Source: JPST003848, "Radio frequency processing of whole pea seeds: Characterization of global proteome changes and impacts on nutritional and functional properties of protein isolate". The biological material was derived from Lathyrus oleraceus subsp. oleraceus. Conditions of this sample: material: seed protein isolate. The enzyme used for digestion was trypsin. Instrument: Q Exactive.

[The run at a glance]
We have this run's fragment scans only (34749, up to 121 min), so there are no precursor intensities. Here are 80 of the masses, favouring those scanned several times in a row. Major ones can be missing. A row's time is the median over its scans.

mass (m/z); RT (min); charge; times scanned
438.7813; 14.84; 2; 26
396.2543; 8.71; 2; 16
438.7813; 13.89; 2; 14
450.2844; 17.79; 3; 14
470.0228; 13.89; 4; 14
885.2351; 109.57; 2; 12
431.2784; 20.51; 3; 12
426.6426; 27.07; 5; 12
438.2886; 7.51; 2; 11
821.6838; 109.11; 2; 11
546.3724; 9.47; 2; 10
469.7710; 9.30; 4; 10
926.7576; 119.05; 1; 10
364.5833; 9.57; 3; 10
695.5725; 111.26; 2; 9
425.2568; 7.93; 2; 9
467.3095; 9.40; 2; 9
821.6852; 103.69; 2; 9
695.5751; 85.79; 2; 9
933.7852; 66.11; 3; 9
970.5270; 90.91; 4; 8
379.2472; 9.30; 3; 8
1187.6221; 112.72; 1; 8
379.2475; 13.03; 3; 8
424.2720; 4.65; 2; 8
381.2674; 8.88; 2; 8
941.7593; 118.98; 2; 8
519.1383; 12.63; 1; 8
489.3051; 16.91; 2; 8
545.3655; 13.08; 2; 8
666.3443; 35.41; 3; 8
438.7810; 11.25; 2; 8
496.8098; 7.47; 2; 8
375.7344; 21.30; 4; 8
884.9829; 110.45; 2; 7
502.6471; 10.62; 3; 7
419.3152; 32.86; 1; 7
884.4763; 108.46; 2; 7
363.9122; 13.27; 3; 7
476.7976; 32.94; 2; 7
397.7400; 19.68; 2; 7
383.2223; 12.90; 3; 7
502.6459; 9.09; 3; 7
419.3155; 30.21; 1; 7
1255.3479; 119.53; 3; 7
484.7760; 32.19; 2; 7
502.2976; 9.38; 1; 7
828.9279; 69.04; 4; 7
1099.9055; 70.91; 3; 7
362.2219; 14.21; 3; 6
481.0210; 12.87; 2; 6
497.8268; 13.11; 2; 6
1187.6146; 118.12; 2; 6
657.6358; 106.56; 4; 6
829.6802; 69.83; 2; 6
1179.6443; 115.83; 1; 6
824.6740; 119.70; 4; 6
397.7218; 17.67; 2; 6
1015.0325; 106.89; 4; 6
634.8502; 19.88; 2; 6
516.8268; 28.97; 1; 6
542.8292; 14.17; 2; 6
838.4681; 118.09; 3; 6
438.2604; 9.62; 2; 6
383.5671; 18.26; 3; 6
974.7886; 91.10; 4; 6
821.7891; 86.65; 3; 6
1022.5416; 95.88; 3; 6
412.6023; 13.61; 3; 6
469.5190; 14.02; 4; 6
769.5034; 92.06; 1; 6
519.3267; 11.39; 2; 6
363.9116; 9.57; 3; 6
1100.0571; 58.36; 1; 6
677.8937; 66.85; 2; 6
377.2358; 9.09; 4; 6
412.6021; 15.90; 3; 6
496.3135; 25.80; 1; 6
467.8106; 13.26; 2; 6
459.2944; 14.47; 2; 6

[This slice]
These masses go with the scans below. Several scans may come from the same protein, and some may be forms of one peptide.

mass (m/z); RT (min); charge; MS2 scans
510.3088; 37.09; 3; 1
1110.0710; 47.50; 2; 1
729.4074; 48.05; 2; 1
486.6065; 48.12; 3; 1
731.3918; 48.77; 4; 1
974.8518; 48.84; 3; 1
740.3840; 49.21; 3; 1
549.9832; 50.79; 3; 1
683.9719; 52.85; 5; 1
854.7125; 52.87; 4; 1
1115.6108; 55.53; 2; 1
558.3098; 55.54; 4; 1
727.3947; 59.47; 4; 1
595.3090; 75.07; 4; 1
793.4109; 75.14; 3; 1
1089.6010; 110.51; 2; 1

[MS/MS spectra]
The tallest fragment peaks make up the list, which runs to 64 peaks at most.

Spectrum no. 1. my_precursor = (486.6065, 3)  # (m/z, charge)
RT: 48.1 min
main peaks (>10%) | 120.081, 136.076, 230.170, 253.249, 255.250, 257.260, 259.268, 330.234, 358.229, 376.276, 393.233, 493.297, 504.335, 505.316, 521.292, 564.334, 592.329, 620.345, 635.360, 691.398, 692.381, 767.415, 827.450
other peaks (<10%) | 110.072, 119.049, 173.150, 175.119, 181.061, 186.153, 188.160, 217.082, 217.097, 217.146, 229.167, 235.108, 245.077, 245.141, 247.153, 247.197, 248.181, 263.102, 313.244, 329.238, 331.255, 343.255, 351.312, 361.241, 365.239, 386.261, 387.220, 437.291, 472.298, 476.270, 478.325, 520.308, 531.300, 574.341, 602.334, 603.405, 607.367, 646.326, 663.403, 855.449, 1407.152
Peak annotations: imm F 120.081; imm Y 136.076; int DE-CO 217.082; cleaved tag 230.170; int YA 235.108; int DE 245.077; int FD 263.102; a1 330.234; b1 358.229; y1 376.276; a2 493.297; y2 505.316; b2 521.292; a3 564.334; b3 592.329; y3-H2O 602.334; y3 620.345; a4 663.403; b4 691.398; y4 767.415
Candidates:
  (tmt)-QYAVFDEK(tmt)	0.99
Source protein: Reticulon-like protein (KIW84_045352, A0A9D4XIC9)

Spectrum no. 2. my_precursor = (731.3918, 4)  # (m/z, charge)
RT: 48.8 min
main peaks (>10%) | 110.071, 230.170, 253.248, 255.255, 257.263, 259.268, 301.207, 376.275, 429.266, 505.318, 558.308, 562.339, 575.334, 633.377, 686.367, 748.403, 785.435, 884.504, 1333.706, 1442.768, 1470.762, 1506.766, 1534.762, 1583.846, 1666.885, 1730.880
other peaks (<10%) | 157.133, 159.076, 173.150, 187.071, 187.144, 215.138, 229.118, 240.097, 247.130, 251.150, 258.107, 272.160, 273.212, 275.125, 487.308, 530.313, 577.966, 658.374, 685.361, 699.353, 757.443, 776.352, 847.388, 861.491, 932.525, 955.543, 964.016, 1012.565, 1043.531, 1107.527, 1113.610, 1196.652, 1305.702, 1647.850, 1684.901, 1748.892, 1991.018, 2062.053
Peak annotations: imm H 110.071; int GT 159.076; int DA 187.071; int LT-CO 187.144; int LT 215.138; int ID 229.118; cleaved tag 230.170; int QE-H2O 240.097; int HH-CO 247.130; int HL 251.150; int QE 258.107; a1 273.212; int HH 275.125; b1 301.207; y1 376.275; b2 429.266; y2-H2O 487.308; y2 505.318; a3 530.313; b3 558.308; y3 562.339; y4 633.377; a4 658.374; b4 686.367; b11 2+ 699.353; y5 748.403; a5 757.443; b5 785.435; y6 861.491; b6 884.504; y7 932.525; b7 955.543; b8 1012.565; b9 1113.610; b10-CH4SO 1196.652; b11-CH4SO 1333.706; b12-CH4SO 1470.762; a12 1506.766; b12 1534.762; b13-CH4SO 1583.846; b13 1647.850; b14-CH4SO 1684.901; b14-H2O 1730.880; b14 1748.892; b16 1991.018; b17 2062.053
Candidates:
  (tmt)-AQEQVVAGTM(ox)HHLTIEAIDAGEK(tmt)	0.99
Source protein: Cysteine proteinase inhibitor (KIW84_044763, A0A9D4XGY3)

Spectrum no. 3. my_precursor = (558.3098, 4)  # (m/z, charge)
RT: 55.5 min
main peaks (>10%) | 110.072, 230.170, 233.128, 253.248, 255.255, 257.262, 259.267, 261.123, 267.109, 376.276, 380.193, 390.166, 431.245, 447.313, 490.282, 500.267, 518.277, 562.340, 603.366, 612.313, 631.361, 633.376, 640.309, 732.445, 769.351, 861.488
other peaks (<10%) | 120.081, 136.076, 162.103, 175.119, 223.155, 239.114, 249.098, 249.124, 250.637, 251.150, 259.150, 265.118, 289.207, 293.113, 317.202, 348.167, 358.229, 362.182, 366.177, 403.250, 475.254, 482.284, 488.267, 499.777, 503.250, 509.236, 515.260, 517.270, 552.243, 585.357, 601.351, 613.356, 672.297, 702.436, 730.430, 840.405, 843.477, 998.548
Peak annotations: imm H 110.072; imm Y 136.076; int LH-CO 223.155; cleaved tag 230.170; int PY-CO 233.128; int HE-CO 239.114; int HE-H2O 249.098; int LH 251.150; int PY 261.123; int YE-CO 265.118; int HE 267.109; a1 289.207; int YE 293.113; b1 317.202; int HEV-H2O 348.167; int ELH-H2O 362.182; int HEV 366.177; y1 376.276; int ELH 380.193; int PYE 390.166; a2 403.250; b2 431.245; y2 447.313; a3 490.282; y7 2+ 499.777; b3-H2O 500.267; int PYEL 503.250; int ELHE 509.236; b3 518.277; y3 562.340; a4 603.366; b4-H2O 613.356; b4 631.361; y4 633.376; int PYELH 640.309; a5 702.436; b5 730.430; y5 732.445; int PYELHE 769.351; y6-H2O 843.477; y6 861.488; y7 998.548
Candidates:
  (tmt)-SNSLVPYELHEVADAK(tmt)	0.99
Source protein: Cysteine proteinase inhibitor (KIW84_044763, A0A9D4XGY3)

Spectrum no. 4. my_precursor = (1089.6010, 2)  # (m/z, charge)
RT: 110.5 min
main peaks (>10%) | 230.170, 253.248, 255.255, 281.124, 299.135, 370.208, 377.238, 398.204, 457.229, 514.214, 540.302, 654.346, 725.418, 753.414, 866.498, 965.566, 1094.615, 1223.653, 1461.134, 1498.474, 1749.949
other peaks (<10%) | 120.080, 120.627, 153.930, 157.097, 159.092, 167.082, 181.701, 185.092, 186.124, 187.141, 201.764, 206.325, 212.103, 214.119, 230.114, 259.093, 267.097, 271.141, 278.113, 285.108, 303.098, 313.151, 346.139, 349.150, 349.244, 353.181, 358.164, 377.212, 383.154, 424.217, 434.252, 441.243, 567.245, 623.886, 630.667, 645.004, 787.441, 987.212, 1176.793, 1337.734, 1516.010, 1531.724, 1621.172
Peak annotations: imm F 120.080; int PS-CO 157.097; int PS-H2O 167.082; int PS 185.092; int NV-CO 186.124; int NV 214.119; cleaved tag 230.170; int EE 259.093; int YN 278.113; int PSN-H2O 281.124; int PSN 299.135; a1 349.244; int VEE 358.164; b1 377.238; int PSNV 398.204; b2 540.302; b3 654.346; a4 725.418; b4 753.414; b5 866.498; b6 965.566; b7 1094.615; b8 1223.653
Candidates:
  (tmt)-FYNVLVEELPSNVAELL	0.99
Source protein: RNA helicase (KIW84_040599, Q8H1A4)

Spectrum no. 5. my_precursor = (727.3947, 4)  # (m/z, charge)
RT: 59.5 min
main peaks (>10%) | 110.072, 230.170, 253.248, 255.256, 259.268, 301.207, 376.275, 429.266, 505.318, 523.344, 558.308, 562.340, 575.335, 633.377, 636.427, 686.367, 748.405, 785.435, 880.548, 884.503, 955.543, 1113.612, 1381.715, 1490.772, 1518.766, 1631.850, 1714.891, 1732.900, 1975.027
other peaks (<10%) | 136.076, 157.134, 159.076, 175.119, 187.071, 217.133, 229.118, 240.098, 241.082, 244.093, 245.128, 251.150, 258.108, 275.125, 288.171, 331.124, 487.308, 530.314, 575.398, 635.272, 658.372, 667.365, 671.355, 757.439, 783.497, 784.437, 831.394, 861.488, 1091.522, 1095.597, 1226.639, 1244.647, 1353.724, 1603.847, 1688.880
Against scan 2, the neutral mass is about 15.99 Da lighter. The peaks in common include that scan's b7, b9, y1, y2, y3, y4, y5 and y6. Shifted by that mass: that scan's b12 to 1518.766, b13 to 1631.850, b14 to 1732.900, b16 to 1975.027.
Peak annotations: imm H 110.072; int GT 159.076; int DA 187.071; int ID 229.118; cleaved tag 230.170; int QE-H2O 240.098; int DAG 244.093; int HL 251.150; int QE 258.108; int HH 275.125; b1 301.207; y1 376.275; b2 429.266; y2-H2O 487.308; y2 505.318; a3 530.314; b3 558.308; y3 562.340; y4 633.377; a4 658.372; b4 686.367; y5 748.405; a5 757.439; b5 785.435; y6 861.488; b6 884.503; b7 955.543; b9-H2O 1095.597; b9 1113.612; b10-H2O 1226.639; b10 1244.647; b11 1381.715; a12 1490.772; b12 1518.766; a13 1603.847; b13 1631.850; b14-H2O 1714.891; b14 1732.900; b16 1975.027
Candidates:
  (tmt)-AQEQVVAGTMHHLTIEAIDAGEK(tmt)	0.99
Source protein: Cysteine proteinase inhibitor (KIW84_044763, A0A9D4XGY3)

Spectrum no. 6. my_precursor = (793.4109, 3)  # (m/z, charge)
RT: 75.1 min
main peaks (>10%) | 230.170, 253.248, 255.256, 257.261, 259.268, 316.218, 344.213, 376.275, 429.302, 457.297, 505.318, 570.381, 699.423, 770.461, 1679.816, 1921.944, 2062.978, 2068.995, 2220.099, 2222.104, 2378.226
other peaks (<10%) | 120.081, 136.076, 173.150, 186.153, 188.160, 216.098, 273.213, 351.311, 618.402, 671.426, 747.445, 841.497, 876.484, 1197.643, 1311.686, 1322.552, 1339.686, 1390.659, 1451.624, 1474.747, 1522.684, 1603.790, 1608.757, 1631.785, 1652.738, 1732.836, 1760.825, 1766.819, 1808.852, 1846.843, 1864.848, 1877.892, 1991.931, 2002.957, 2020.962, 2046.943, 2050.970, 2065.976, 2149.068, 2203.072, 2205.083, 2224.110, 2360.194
Peak annotations: imm F 120.081; imm Y 136.076; cleaved tag 230.170; y1 376.275; y2 505.318; y3 618.402; y4 747.445; y5 876.484; b9 1339.686; a11 1603.790; b11 1631.785; b12 1760.825; b14 2002.957; parent 2378.226
Candidates:
  [+229.1629]-VETNLRC[+45.9877]FTYEELEK[+229.1629]	0.90
Source protein: Receptor-like serine/threonine-protein kinase (KIW84_046161, A0A9D4XMD4)

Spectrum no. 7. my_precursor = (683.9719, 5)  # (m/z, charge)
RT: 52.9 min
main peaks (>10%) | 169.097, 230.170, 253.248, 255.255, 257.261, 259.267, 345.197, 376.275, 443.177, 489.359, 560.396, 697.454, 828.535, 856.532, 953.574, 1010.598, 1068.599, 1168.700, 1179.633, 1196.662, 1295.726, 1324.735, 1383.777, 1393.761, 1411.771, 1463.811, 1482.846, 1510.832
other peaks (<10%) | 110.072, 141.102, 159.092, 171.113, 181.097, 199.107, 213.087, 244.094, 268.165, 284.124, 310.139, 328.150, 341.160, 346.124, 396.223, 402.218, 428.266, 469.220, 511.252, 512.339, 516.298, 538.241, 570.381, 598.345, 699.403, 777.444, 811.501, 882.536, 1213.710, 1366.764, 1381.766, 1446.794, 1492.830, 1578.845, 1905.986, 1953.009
Peak annotations: imm H 110.072; int PA-CO 141.102; imm W 159.092; int PA 169.097; int AV 171.113; int PT-H2O 181.097; int PT 199.107; int DP 213.087; cleaved tag 230.170; int QD 244.094; int PAV 268.165; int DPA 284.124; int PTE-H2O 310.139; int PTE 328.150; int PGW 341.160; b1 345.197; int TED 346.124; y1 376.275; int PAVQ 396.223; b2 402.218; int PTED 443.177; int PGWQ 469.220; y2 489.359; int PAVQD 511.252; int GPK(tmt) 512.339; y3 560.396; y4 697.454; y5 811.501; a4 828.535; b4 856.532; y6 882.536; b5 953.574; b6 1010.598; y8 1068.599; y10 1295.726; b8 1324.735; y11 1366.764; a9 1383.777; b9-H2O 1393.761; b9 1411.771; y12-NH3 1446.794; y12 1463.811; a10 1482.846; b10-H2O 1492.830; b10 1510.832; y13 1578.845; y16 1905.986; b14 1953.009
Candidates:
  (tmt)-DGPK(tmt)PGWQSVPTEDPAVQDAANHAIK(tmt)	0.99
Source protein: Cysteine proteinase inhibitor (KIW84_044763, A0A9D4XGY3)

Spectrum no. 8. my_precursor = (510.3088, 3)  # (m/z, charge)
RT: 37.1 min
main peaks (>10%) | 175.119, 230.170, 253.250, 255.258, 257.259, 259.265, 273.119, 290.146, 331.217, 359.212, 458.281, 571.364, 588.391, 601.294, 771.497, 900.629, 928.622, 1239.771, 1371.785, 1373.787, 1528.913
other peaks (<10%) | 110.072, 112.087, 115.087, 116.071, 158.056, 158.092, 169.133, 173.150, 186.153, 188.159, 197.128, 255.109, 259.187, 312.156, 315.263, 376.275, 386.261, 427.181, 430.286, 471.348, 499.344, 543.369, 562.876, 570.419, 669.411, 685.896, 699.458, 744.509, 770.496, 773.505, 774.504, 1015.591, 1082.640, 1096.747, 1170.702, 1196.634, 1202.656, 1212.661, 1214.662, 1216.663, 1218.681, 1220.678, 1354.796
Peak annotations: imm R-NH3 112.087; y1-NH3 158.092; y1 175.119; cleaved tag 230.170; y2-NH3 273.119; y2 290.146; int PVD 312.156; a1 331.217; b1 359.212; int PVDD 427.181; a2 430.286; b2 458.281; a3 543.369; b6 2+ 562.876; int VLK(tmt) 570.419; b3 571.364; y5 601.294; int K(tmt)PVD 669.411; a4 900.629; b4 928.622; y8 1170.702; b7 1239.771; b8 1354.796; parent 1528.913
Candidates:
  (tmt)-EVLK(tmt)PVDDR	0.99
Source protein: HMG box domain-containing protein (KIW84_034208, A0A9D4Y281)

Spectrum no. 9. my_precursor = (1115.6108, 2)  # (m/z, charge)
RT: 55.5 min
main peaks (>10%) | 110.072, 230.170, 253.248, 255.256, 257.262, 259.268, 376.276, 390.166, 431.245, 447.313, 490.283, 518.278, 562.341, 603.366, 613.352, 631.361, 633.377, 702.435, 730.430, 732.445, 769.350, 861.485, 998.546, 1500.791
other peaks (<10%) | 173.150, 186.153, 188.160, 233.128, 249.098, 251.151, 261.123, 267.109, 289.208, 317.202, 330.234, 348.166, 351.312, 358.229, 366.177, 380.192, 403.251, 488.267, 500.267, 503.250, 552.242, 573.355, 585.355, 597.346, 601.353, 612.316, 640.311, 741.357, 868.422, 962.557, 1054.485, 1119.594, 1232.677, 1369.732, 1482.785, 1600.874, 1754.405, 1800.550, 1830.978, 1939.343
The same neutral mass as scan 3, at another charge and at about the same time. Shared peaks include that scan's b5, y1, y2, y3, y4, y5, y6 and y7.
Peak annotations: imm H 110.072; cleaved tag 230.170; int PY-CO 233.128; int HE-H2O 249.098; int LH 251.151; int PY 261.123; int HE 267.109; a1 289.208; b1 317.202; int HEV-H2O 348.166; int HEV 366.177; y1 376.276; int ELH 380.192; int PYE 390.166; a2 403.251; b2 431.245; y2 447.313; a3 490.283; b3-H2O 500.267; int PYEL 503.250; b3 518.278; y3 562.341; a4 603.366; b4-H2O 613.352; b4 631.361; y4 633.377; int PYELH 640.311; a5 702.435; b5 730.430; y5 732.445; int PYELHE 769.350; y6 861.485; y7 998.546; b8 1119.594; b9 1232.677; b10 1369.732; y11-H2O 1482.785; y11 1500.791
Candidates:
  (tmt)-SNSLVPYELHEVADAK(tmt)	0.99
Source protein: Cysteine proteinase inhibitor (KIW84_044763, A0A9D4XGY3)

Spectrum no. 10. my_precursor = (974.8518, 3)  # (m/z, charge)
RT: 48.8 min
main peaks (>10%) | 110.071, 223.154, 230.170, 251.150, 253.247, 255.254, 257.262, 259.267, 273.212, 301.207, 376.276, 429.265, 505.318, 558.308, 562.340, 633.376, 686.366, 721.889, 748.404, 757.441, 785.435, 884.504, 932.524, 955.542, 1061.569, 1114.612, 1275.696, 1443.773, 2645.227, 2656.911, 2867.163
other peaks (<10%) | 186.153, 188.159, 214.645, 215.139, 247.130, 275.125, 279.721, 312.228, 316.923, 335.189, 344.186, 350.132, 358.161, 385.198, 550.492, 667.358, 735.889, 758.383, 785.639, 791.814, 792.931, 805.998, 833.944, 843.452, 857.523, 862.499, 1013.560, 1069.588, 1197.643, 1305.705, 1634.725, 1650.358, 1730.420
The same neutral mass as scan 2, in a different charge state and at about the same time. Shared peaks include that scan's b6, b7, y1, y2, y3, y4, y5 and y7.
Peak annotations: imm H 110.071; int LT 215.139; int HL-CO 223.154; cleaved tag 230.170; int HH-CO 247.130; int HL 251.150; a1 273.212; int HH 275.125; b1 301.207; y1 376.276; b2 429.265; y2 505.318; b3 558.308; y3 562.340; y4 633.376; b4 686.366; y5 748.404; a5 757.441; b5 785.435; b6 884.504; y7 932.524; b7 955.542; y8 1061.569; y10 1275.696
Candidates:
  (tmt)-AQEQVVAGTM(ox)HHLTIEAIDAGEK(tmt)	0.98
Source protein: Cysteine proteinase inhibitor (KIW84_044763, A0A9D4XGY3)

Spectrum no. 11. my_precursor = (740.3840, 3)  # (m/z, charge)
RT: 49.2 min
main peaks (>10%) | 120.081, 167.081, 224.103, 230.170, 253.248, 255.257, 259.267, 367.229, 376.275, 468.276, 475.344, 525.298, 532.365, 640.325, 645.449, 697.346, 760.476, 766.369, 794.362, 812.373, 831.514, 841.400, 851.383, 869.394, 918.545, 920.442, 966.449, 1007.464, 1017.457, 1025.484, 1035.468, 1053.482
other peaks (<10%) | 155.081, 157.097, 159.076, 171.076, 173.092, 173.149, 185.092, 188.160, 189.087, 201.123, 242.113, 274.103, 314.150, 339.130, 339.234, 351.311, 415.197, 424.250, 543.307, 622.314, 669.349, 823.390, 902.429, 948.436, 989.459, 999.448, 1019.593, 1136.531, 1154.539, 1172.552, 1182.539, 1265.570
Peak annotations: imm F 120.081; int GP 155.081; int GV 157.097; int TG 159.076; int PS-H2O 167.081; int TS-H2O 171.076; int PS 185.092; int TS 189.087; int GPS-H2O 224.103; cleaved tag 230.170; int GPS 242.113; int TGD 274.103; a1 339.234; b1 367.229; y1 376.275; b2 468.276; y2 475.344; b3 525.298; y3 532.365; b4-H2O 622.314; b4 640.325; y4 645.449; a5 669.349; b5 697.346; y5 760.476; b6-H2O 794.362; b6 812.373; y6 831.514; a7 841.400; b7-H2O 851.383; b7 869.394; y7 918.545; b8-H2O 948.436; b8 966.449; y8 1019.593; a9 1025.484; b9-H2O 1035.468; b9 1053.482; b10-H2O 1182.539
Candidates:
  (tmt)-HTGDGDGPSFTSADLGVK(tmt)	0.99
Source protein: Cysteine proteinase inhibitor (KIW84_044763, A0A9D4XGY3)

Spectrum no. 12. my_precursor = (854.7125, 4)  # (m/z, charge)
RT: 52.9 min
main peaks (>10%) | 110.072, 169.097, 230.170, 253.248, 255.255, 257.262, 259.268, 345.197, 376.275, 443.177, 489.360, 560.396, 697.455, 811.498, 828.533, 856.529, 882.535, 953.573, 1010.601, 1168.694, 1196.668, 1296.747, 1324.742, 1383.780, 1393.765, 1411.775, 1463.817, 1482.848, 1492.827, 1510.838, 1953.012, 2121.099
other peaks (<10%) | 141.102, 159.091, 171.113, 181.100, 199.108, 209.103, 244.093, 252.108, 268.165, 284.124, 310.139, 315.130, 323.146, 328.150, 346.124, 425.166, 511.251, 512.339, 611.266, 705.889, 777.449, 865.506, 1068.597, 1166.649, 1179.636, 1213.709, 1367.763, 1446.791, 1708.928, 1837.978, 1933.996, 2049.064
The same neutral mass as scan 7, in a different charge state and at about the same time. Recurring here: scan 7's y1, y2, y3, y4, y5, y6, y8 and y12.
Peak annotations: imm H 110.072; int PA-CO 141.102; imm W 159.091; int PA 169.097; int AV 171.113; int PT 199.108; int HA 209.103; cleaved tag 230.170; int QD 244.093; int NH 252.108; int PAV 268.165; int DPA 284.124; int PTE-H2O 310.139; int QDA 315.130; int ANH 323.146; int PTE 328.150; b1 345.197; int TED 346.124; y1 376.275; int PTED 443.177; y2 489.360; int PAVQD 511.251; int GPK(tmt) 512.339; y3 560.396; int PTEDPA 611.266; y4 697.455; y5 811.498; a4 828.533; b4 856.529; y6-NH3 865.506; y6 882.535; b5 953.573; b6 1010.601; y8 1068.597; a8 1296.747; b8 1324.742; a9 1383.780; b9-H2O 1393.765; b9 1411.775; y12-NH3 1446.791; y12 1463.817; a10 1482.848; b10-H2O 1492.827; b10 1510.838; b12 1708.928; b13 1837.978; b14 1953.012; b16 2121.099
Candidates:
  (tmt)-DGPK(tmt)PGWQSVPTEDPAVQDAANHAIK(tmt)	0.99
Source protein: Cysteine proteinase inhibitor (KIW84_044763, A0A9D4XGY3)

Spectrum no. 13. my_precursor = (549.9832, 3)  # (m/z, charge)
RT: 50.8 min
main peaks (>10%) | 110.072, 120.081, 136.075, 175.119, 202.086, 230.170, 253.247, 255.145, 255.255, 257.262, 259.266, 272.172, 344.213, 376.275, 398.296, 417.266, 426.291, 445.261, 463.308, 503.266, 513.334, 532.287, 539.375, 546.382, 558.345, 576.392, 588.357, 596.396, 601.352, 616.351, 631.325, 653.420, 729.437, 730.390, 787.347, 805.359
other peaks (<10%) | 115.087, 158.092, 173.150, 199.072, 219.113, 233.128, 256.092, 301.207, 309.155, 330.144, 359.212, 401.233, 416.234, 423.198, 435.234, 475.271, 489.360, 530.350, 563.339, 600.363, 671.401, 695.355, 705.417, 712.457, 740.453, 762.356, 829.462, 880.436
Peak annotations: cleaved tag 230.170; b1 344.213; y1 376.275; y5-H2O 2+ 401.233; a2 417.266; b2 445.261; y2 463.308; y3 576.392; b4 631.325; b5 730.390; b6 829.462
Candidates:
  (tmt)-NTADVVNELSK(tmt)	0.95
Source protein: Metalloenzyme domain-containing protein (KIW84_035810, A0A9D4Y4R1)

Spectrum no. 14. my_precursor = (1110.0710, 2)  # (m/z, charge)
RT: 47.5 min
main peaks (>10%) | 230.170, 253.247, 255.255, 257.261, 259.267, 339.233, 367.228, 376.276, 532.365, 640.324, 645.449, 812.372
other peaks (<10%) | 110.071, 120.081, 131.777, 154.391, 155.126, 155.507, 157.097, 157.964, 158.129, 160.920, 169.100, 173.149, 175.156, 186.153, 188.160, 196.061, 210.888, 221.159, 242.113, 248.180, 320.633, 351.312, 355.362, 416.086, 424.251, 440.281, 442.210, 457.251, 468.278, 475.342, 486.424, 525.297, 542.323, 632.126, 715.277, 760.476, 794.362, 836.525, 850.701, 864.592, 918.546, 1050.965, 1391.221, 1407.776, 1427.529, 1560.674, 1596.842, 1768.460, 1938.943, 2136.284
The same neutral mass as scan 11, at another charge, but 2 min earlier. The peaks in common include that scan's b4, b6, y1, y2, y3, y4, y5 and y7.
Peak annotations: imm H 110.071; imm F 120.081; cleaved tag 230.170; int GPS 242.113; a1 339.233; b1 367.228; y1 376.276; a2 440.281; b2 468.278; y2 475.342; b3 525.297; y3 532.365; b4 640.324; y4 645.449; y5 760.476; b6-H2O 794.362; b6 812.372; y7 918.546; y12 1407.776
Candidates:
  (tmt)-HTGDGDGPSFTSADLGVK(tmt)	0.99
Source protein: Cysteine proteinase inhibitor (KIW84_044763, A0A9D4XGY3)

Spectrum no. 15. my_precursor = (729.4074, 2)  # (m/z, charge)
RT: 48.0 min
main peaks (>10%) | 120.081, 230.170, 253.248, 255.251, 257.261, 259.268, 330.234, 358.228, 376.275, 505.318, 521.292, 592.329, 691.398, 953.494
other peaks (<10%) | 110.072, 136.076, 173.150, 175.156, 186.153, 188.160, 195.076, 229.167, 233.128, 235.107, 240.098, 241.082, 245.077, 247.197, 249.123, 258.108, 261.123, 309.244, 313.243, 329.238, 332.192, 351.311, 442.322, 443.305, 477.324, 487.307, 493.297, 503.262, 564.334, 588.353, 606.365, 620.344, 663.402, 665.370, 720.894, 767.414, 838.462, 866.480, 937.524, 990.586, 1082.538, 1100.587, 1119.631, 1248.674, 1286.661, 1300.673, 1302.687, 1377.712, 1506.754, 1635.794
Same neutral mass as scan 1, in a different charge state and at about the same time. Recurring here: that scan's b1, b2, b3, b4, y1, y2, y3 and y4.
Peak annotations: imm F 120.081; imm Y 136.076; cleaved tag 230.170; a1 330.234; b1 358.228; y1 376.275; y2-H2O 487.307; a2 493.297; y2 505.318; b2 521.292; a3 564.334; b3 592.329; y3 620.344; a4 663.402; b4 691.398; parent-NH3 2+ 720.894; y4 767.414; b5 838.462; y5 866.480; y6 937.524; b6 953.494; b7 1082.538; y7 1100.587
Candidates:
  (tmt)-QYAVFDEK(tmt)	0.99
Source protein: Reticulon-like protein (KIW84_045352, A0A9D4XIC9)
Likely co-fragmented peptide: (tmt)-HK(tmt)EHEEEEEQEQEEDENPYVFEDNDFETK(tmt)/6 at m/z 729.01, with y2 477.324; y3 606.365; b4 990.586; b5 1119.631; b6 1248.674; b7 1377.712; b8 1506.754; b9 1635.794

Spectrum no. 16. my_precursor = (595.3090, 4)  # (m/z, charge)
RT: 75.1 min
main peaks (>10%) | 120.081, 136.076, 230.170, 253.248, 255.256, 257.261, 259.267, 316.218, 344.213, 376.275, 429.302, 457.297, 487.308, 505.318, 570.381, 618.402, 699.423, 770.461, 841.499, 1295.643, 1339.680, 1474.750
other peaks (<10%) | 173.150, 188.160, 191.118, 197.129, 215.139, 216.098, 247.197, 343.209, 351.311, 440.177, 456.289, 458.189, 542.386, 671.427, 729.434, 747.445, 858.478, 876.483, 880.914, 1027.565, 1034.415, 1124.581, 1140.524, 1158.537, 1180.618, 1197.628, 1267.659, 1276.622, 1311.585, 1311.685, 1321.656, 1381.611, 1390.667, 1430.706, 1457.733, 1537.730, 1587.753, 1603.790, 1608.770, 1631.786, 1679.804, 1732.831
The same neutral mass as scan 6, at another charge and at about the same time. Shared peaks include scan 6's b9, b11, y1, y2, y3, y4 and y5.
Peak annotations: imm F 120.081; imm Y 136.076; cleaved tag 230.170; y1 376.275; y2-H2O 487.308; y2 505.318; y3 618.402; y4-H2O 729.434; y4 747.445; y5-H2O 858.478; y5 876.483; b12 2+ 880.914; b9-H2O 1321.656; b9 1339.680; a11 1603.790; b11 1631.786
Candidates:
  [+229.1629]-VETNLRC[+45.9877]FTYEELEK[+229.1629]	0.90
Source protein: Receptor-like serine/threonine-protein kinase (KIW84_046161, A0A9D4XMD4)

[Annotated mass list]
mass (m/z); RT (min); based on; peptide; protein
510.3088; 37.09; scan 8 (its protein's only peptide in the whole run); (tmt)-EVLK(tmt)PVDDR; HMG box domain-containing protein (A0A9D4Y281) (rests on one peptide)
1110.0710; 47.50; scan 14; (tmt)-HTGDGDGPSFTSADLGVK(tmt); Cysteine proteinase inhibitor (A0A9D4XGY3)
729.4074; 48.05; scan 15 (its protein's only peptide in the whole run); (tmt)-QYAVFDEK(tmt); Reticulon-like protein (A0A9D4XIC9) (rests on one peptide)
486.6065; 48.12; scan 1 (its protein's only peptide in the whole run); (tmt)-QYAVFDEK(tmt); Reticulon-like protein (A0A9D4XIC9) (rests on one peptide)
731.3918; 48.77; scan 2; (tmt)-AQEQVVAGTM(ox)HHLTIEAIDAGEK(tmt); Cysteine proteinase inhibitor (A0A9D4XGY3)
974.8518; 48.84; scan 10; (tmt)-AQEQVVAGTM(ox)HHLTIEAIDAGEK(tmt); Cysteine proteinase inhibitor (A0A9D4XGY3)
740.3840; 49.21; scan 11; (tmt)-HTGDGDGPSFTSADLGVK(tmt); Cysteine proteinase inhibitor (A0A9D4XGY3)
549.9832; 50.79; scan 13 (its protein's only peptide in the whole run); (tmt)-NTADVVNELSK(tmt); Metalloenzyme domain-containing protein (A0A9D4Y4R1) (rests on one peptide)
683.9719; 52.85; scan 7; (tmt)-DGPK(tmt)PGWQSVPTEDPAVQDAANHAIK(tmt); Cysteine proteinase inhibitor (A0A9D4XGY3)
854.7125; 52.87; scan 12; (tmt)-DGPK(tmt)PGWQSVPTEDPAVQDAANHAIK(tmt); Cysteine proteinase inhibitor (A0A9D4XGY3)
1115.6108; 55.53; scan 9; (tmt)-SNSLVPYELHEVADAK(tmt); Cysteine proteinase inhibitor (A0A9D4XGY3)
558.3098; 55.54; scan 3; (tmt)-SNSLVPYELHEVADAK(tmt); Cysteine proteinase inhibitor (A0A9D4XGY3)
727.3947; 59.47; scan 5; (tmt)-AQEQVVAGTMHHLTIEAIDAGEK(tmt); Cysteine proteinase inhibitor (A0A9D4XGY3)
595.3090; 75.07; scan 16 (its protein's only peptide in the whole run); [+229.1629]-VETNLRC[+45.9877]FTYEELEK[+229.1629]; Receptor-like serine/threonine-protein kinase (A0A9D4XMD4) (rests on one peptide)
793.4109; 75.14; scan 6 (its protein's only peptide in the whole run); [+229.1629]-VETNLRC[+45.9877]FTYEELEK[+229.1629]; Receptor-like serine/threonine-protein kinase (A0A9D4XMD4) (rests on one peptide)
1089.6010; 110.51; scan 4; (tmt)-FYNVLVEELPSNVAELL; RNA helicase (Q8H1A4)

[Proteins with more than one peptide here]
- Scans 2, 3, 5, 7, 9, 10, 11, 12 and 14: 4 peptides of Cysteine proteinase inhibitor (KIW84_044763, A0A9D4XGY3). These scans cover residues 88-110, 133-150, 152-177 and 183-198 of its 245 residues.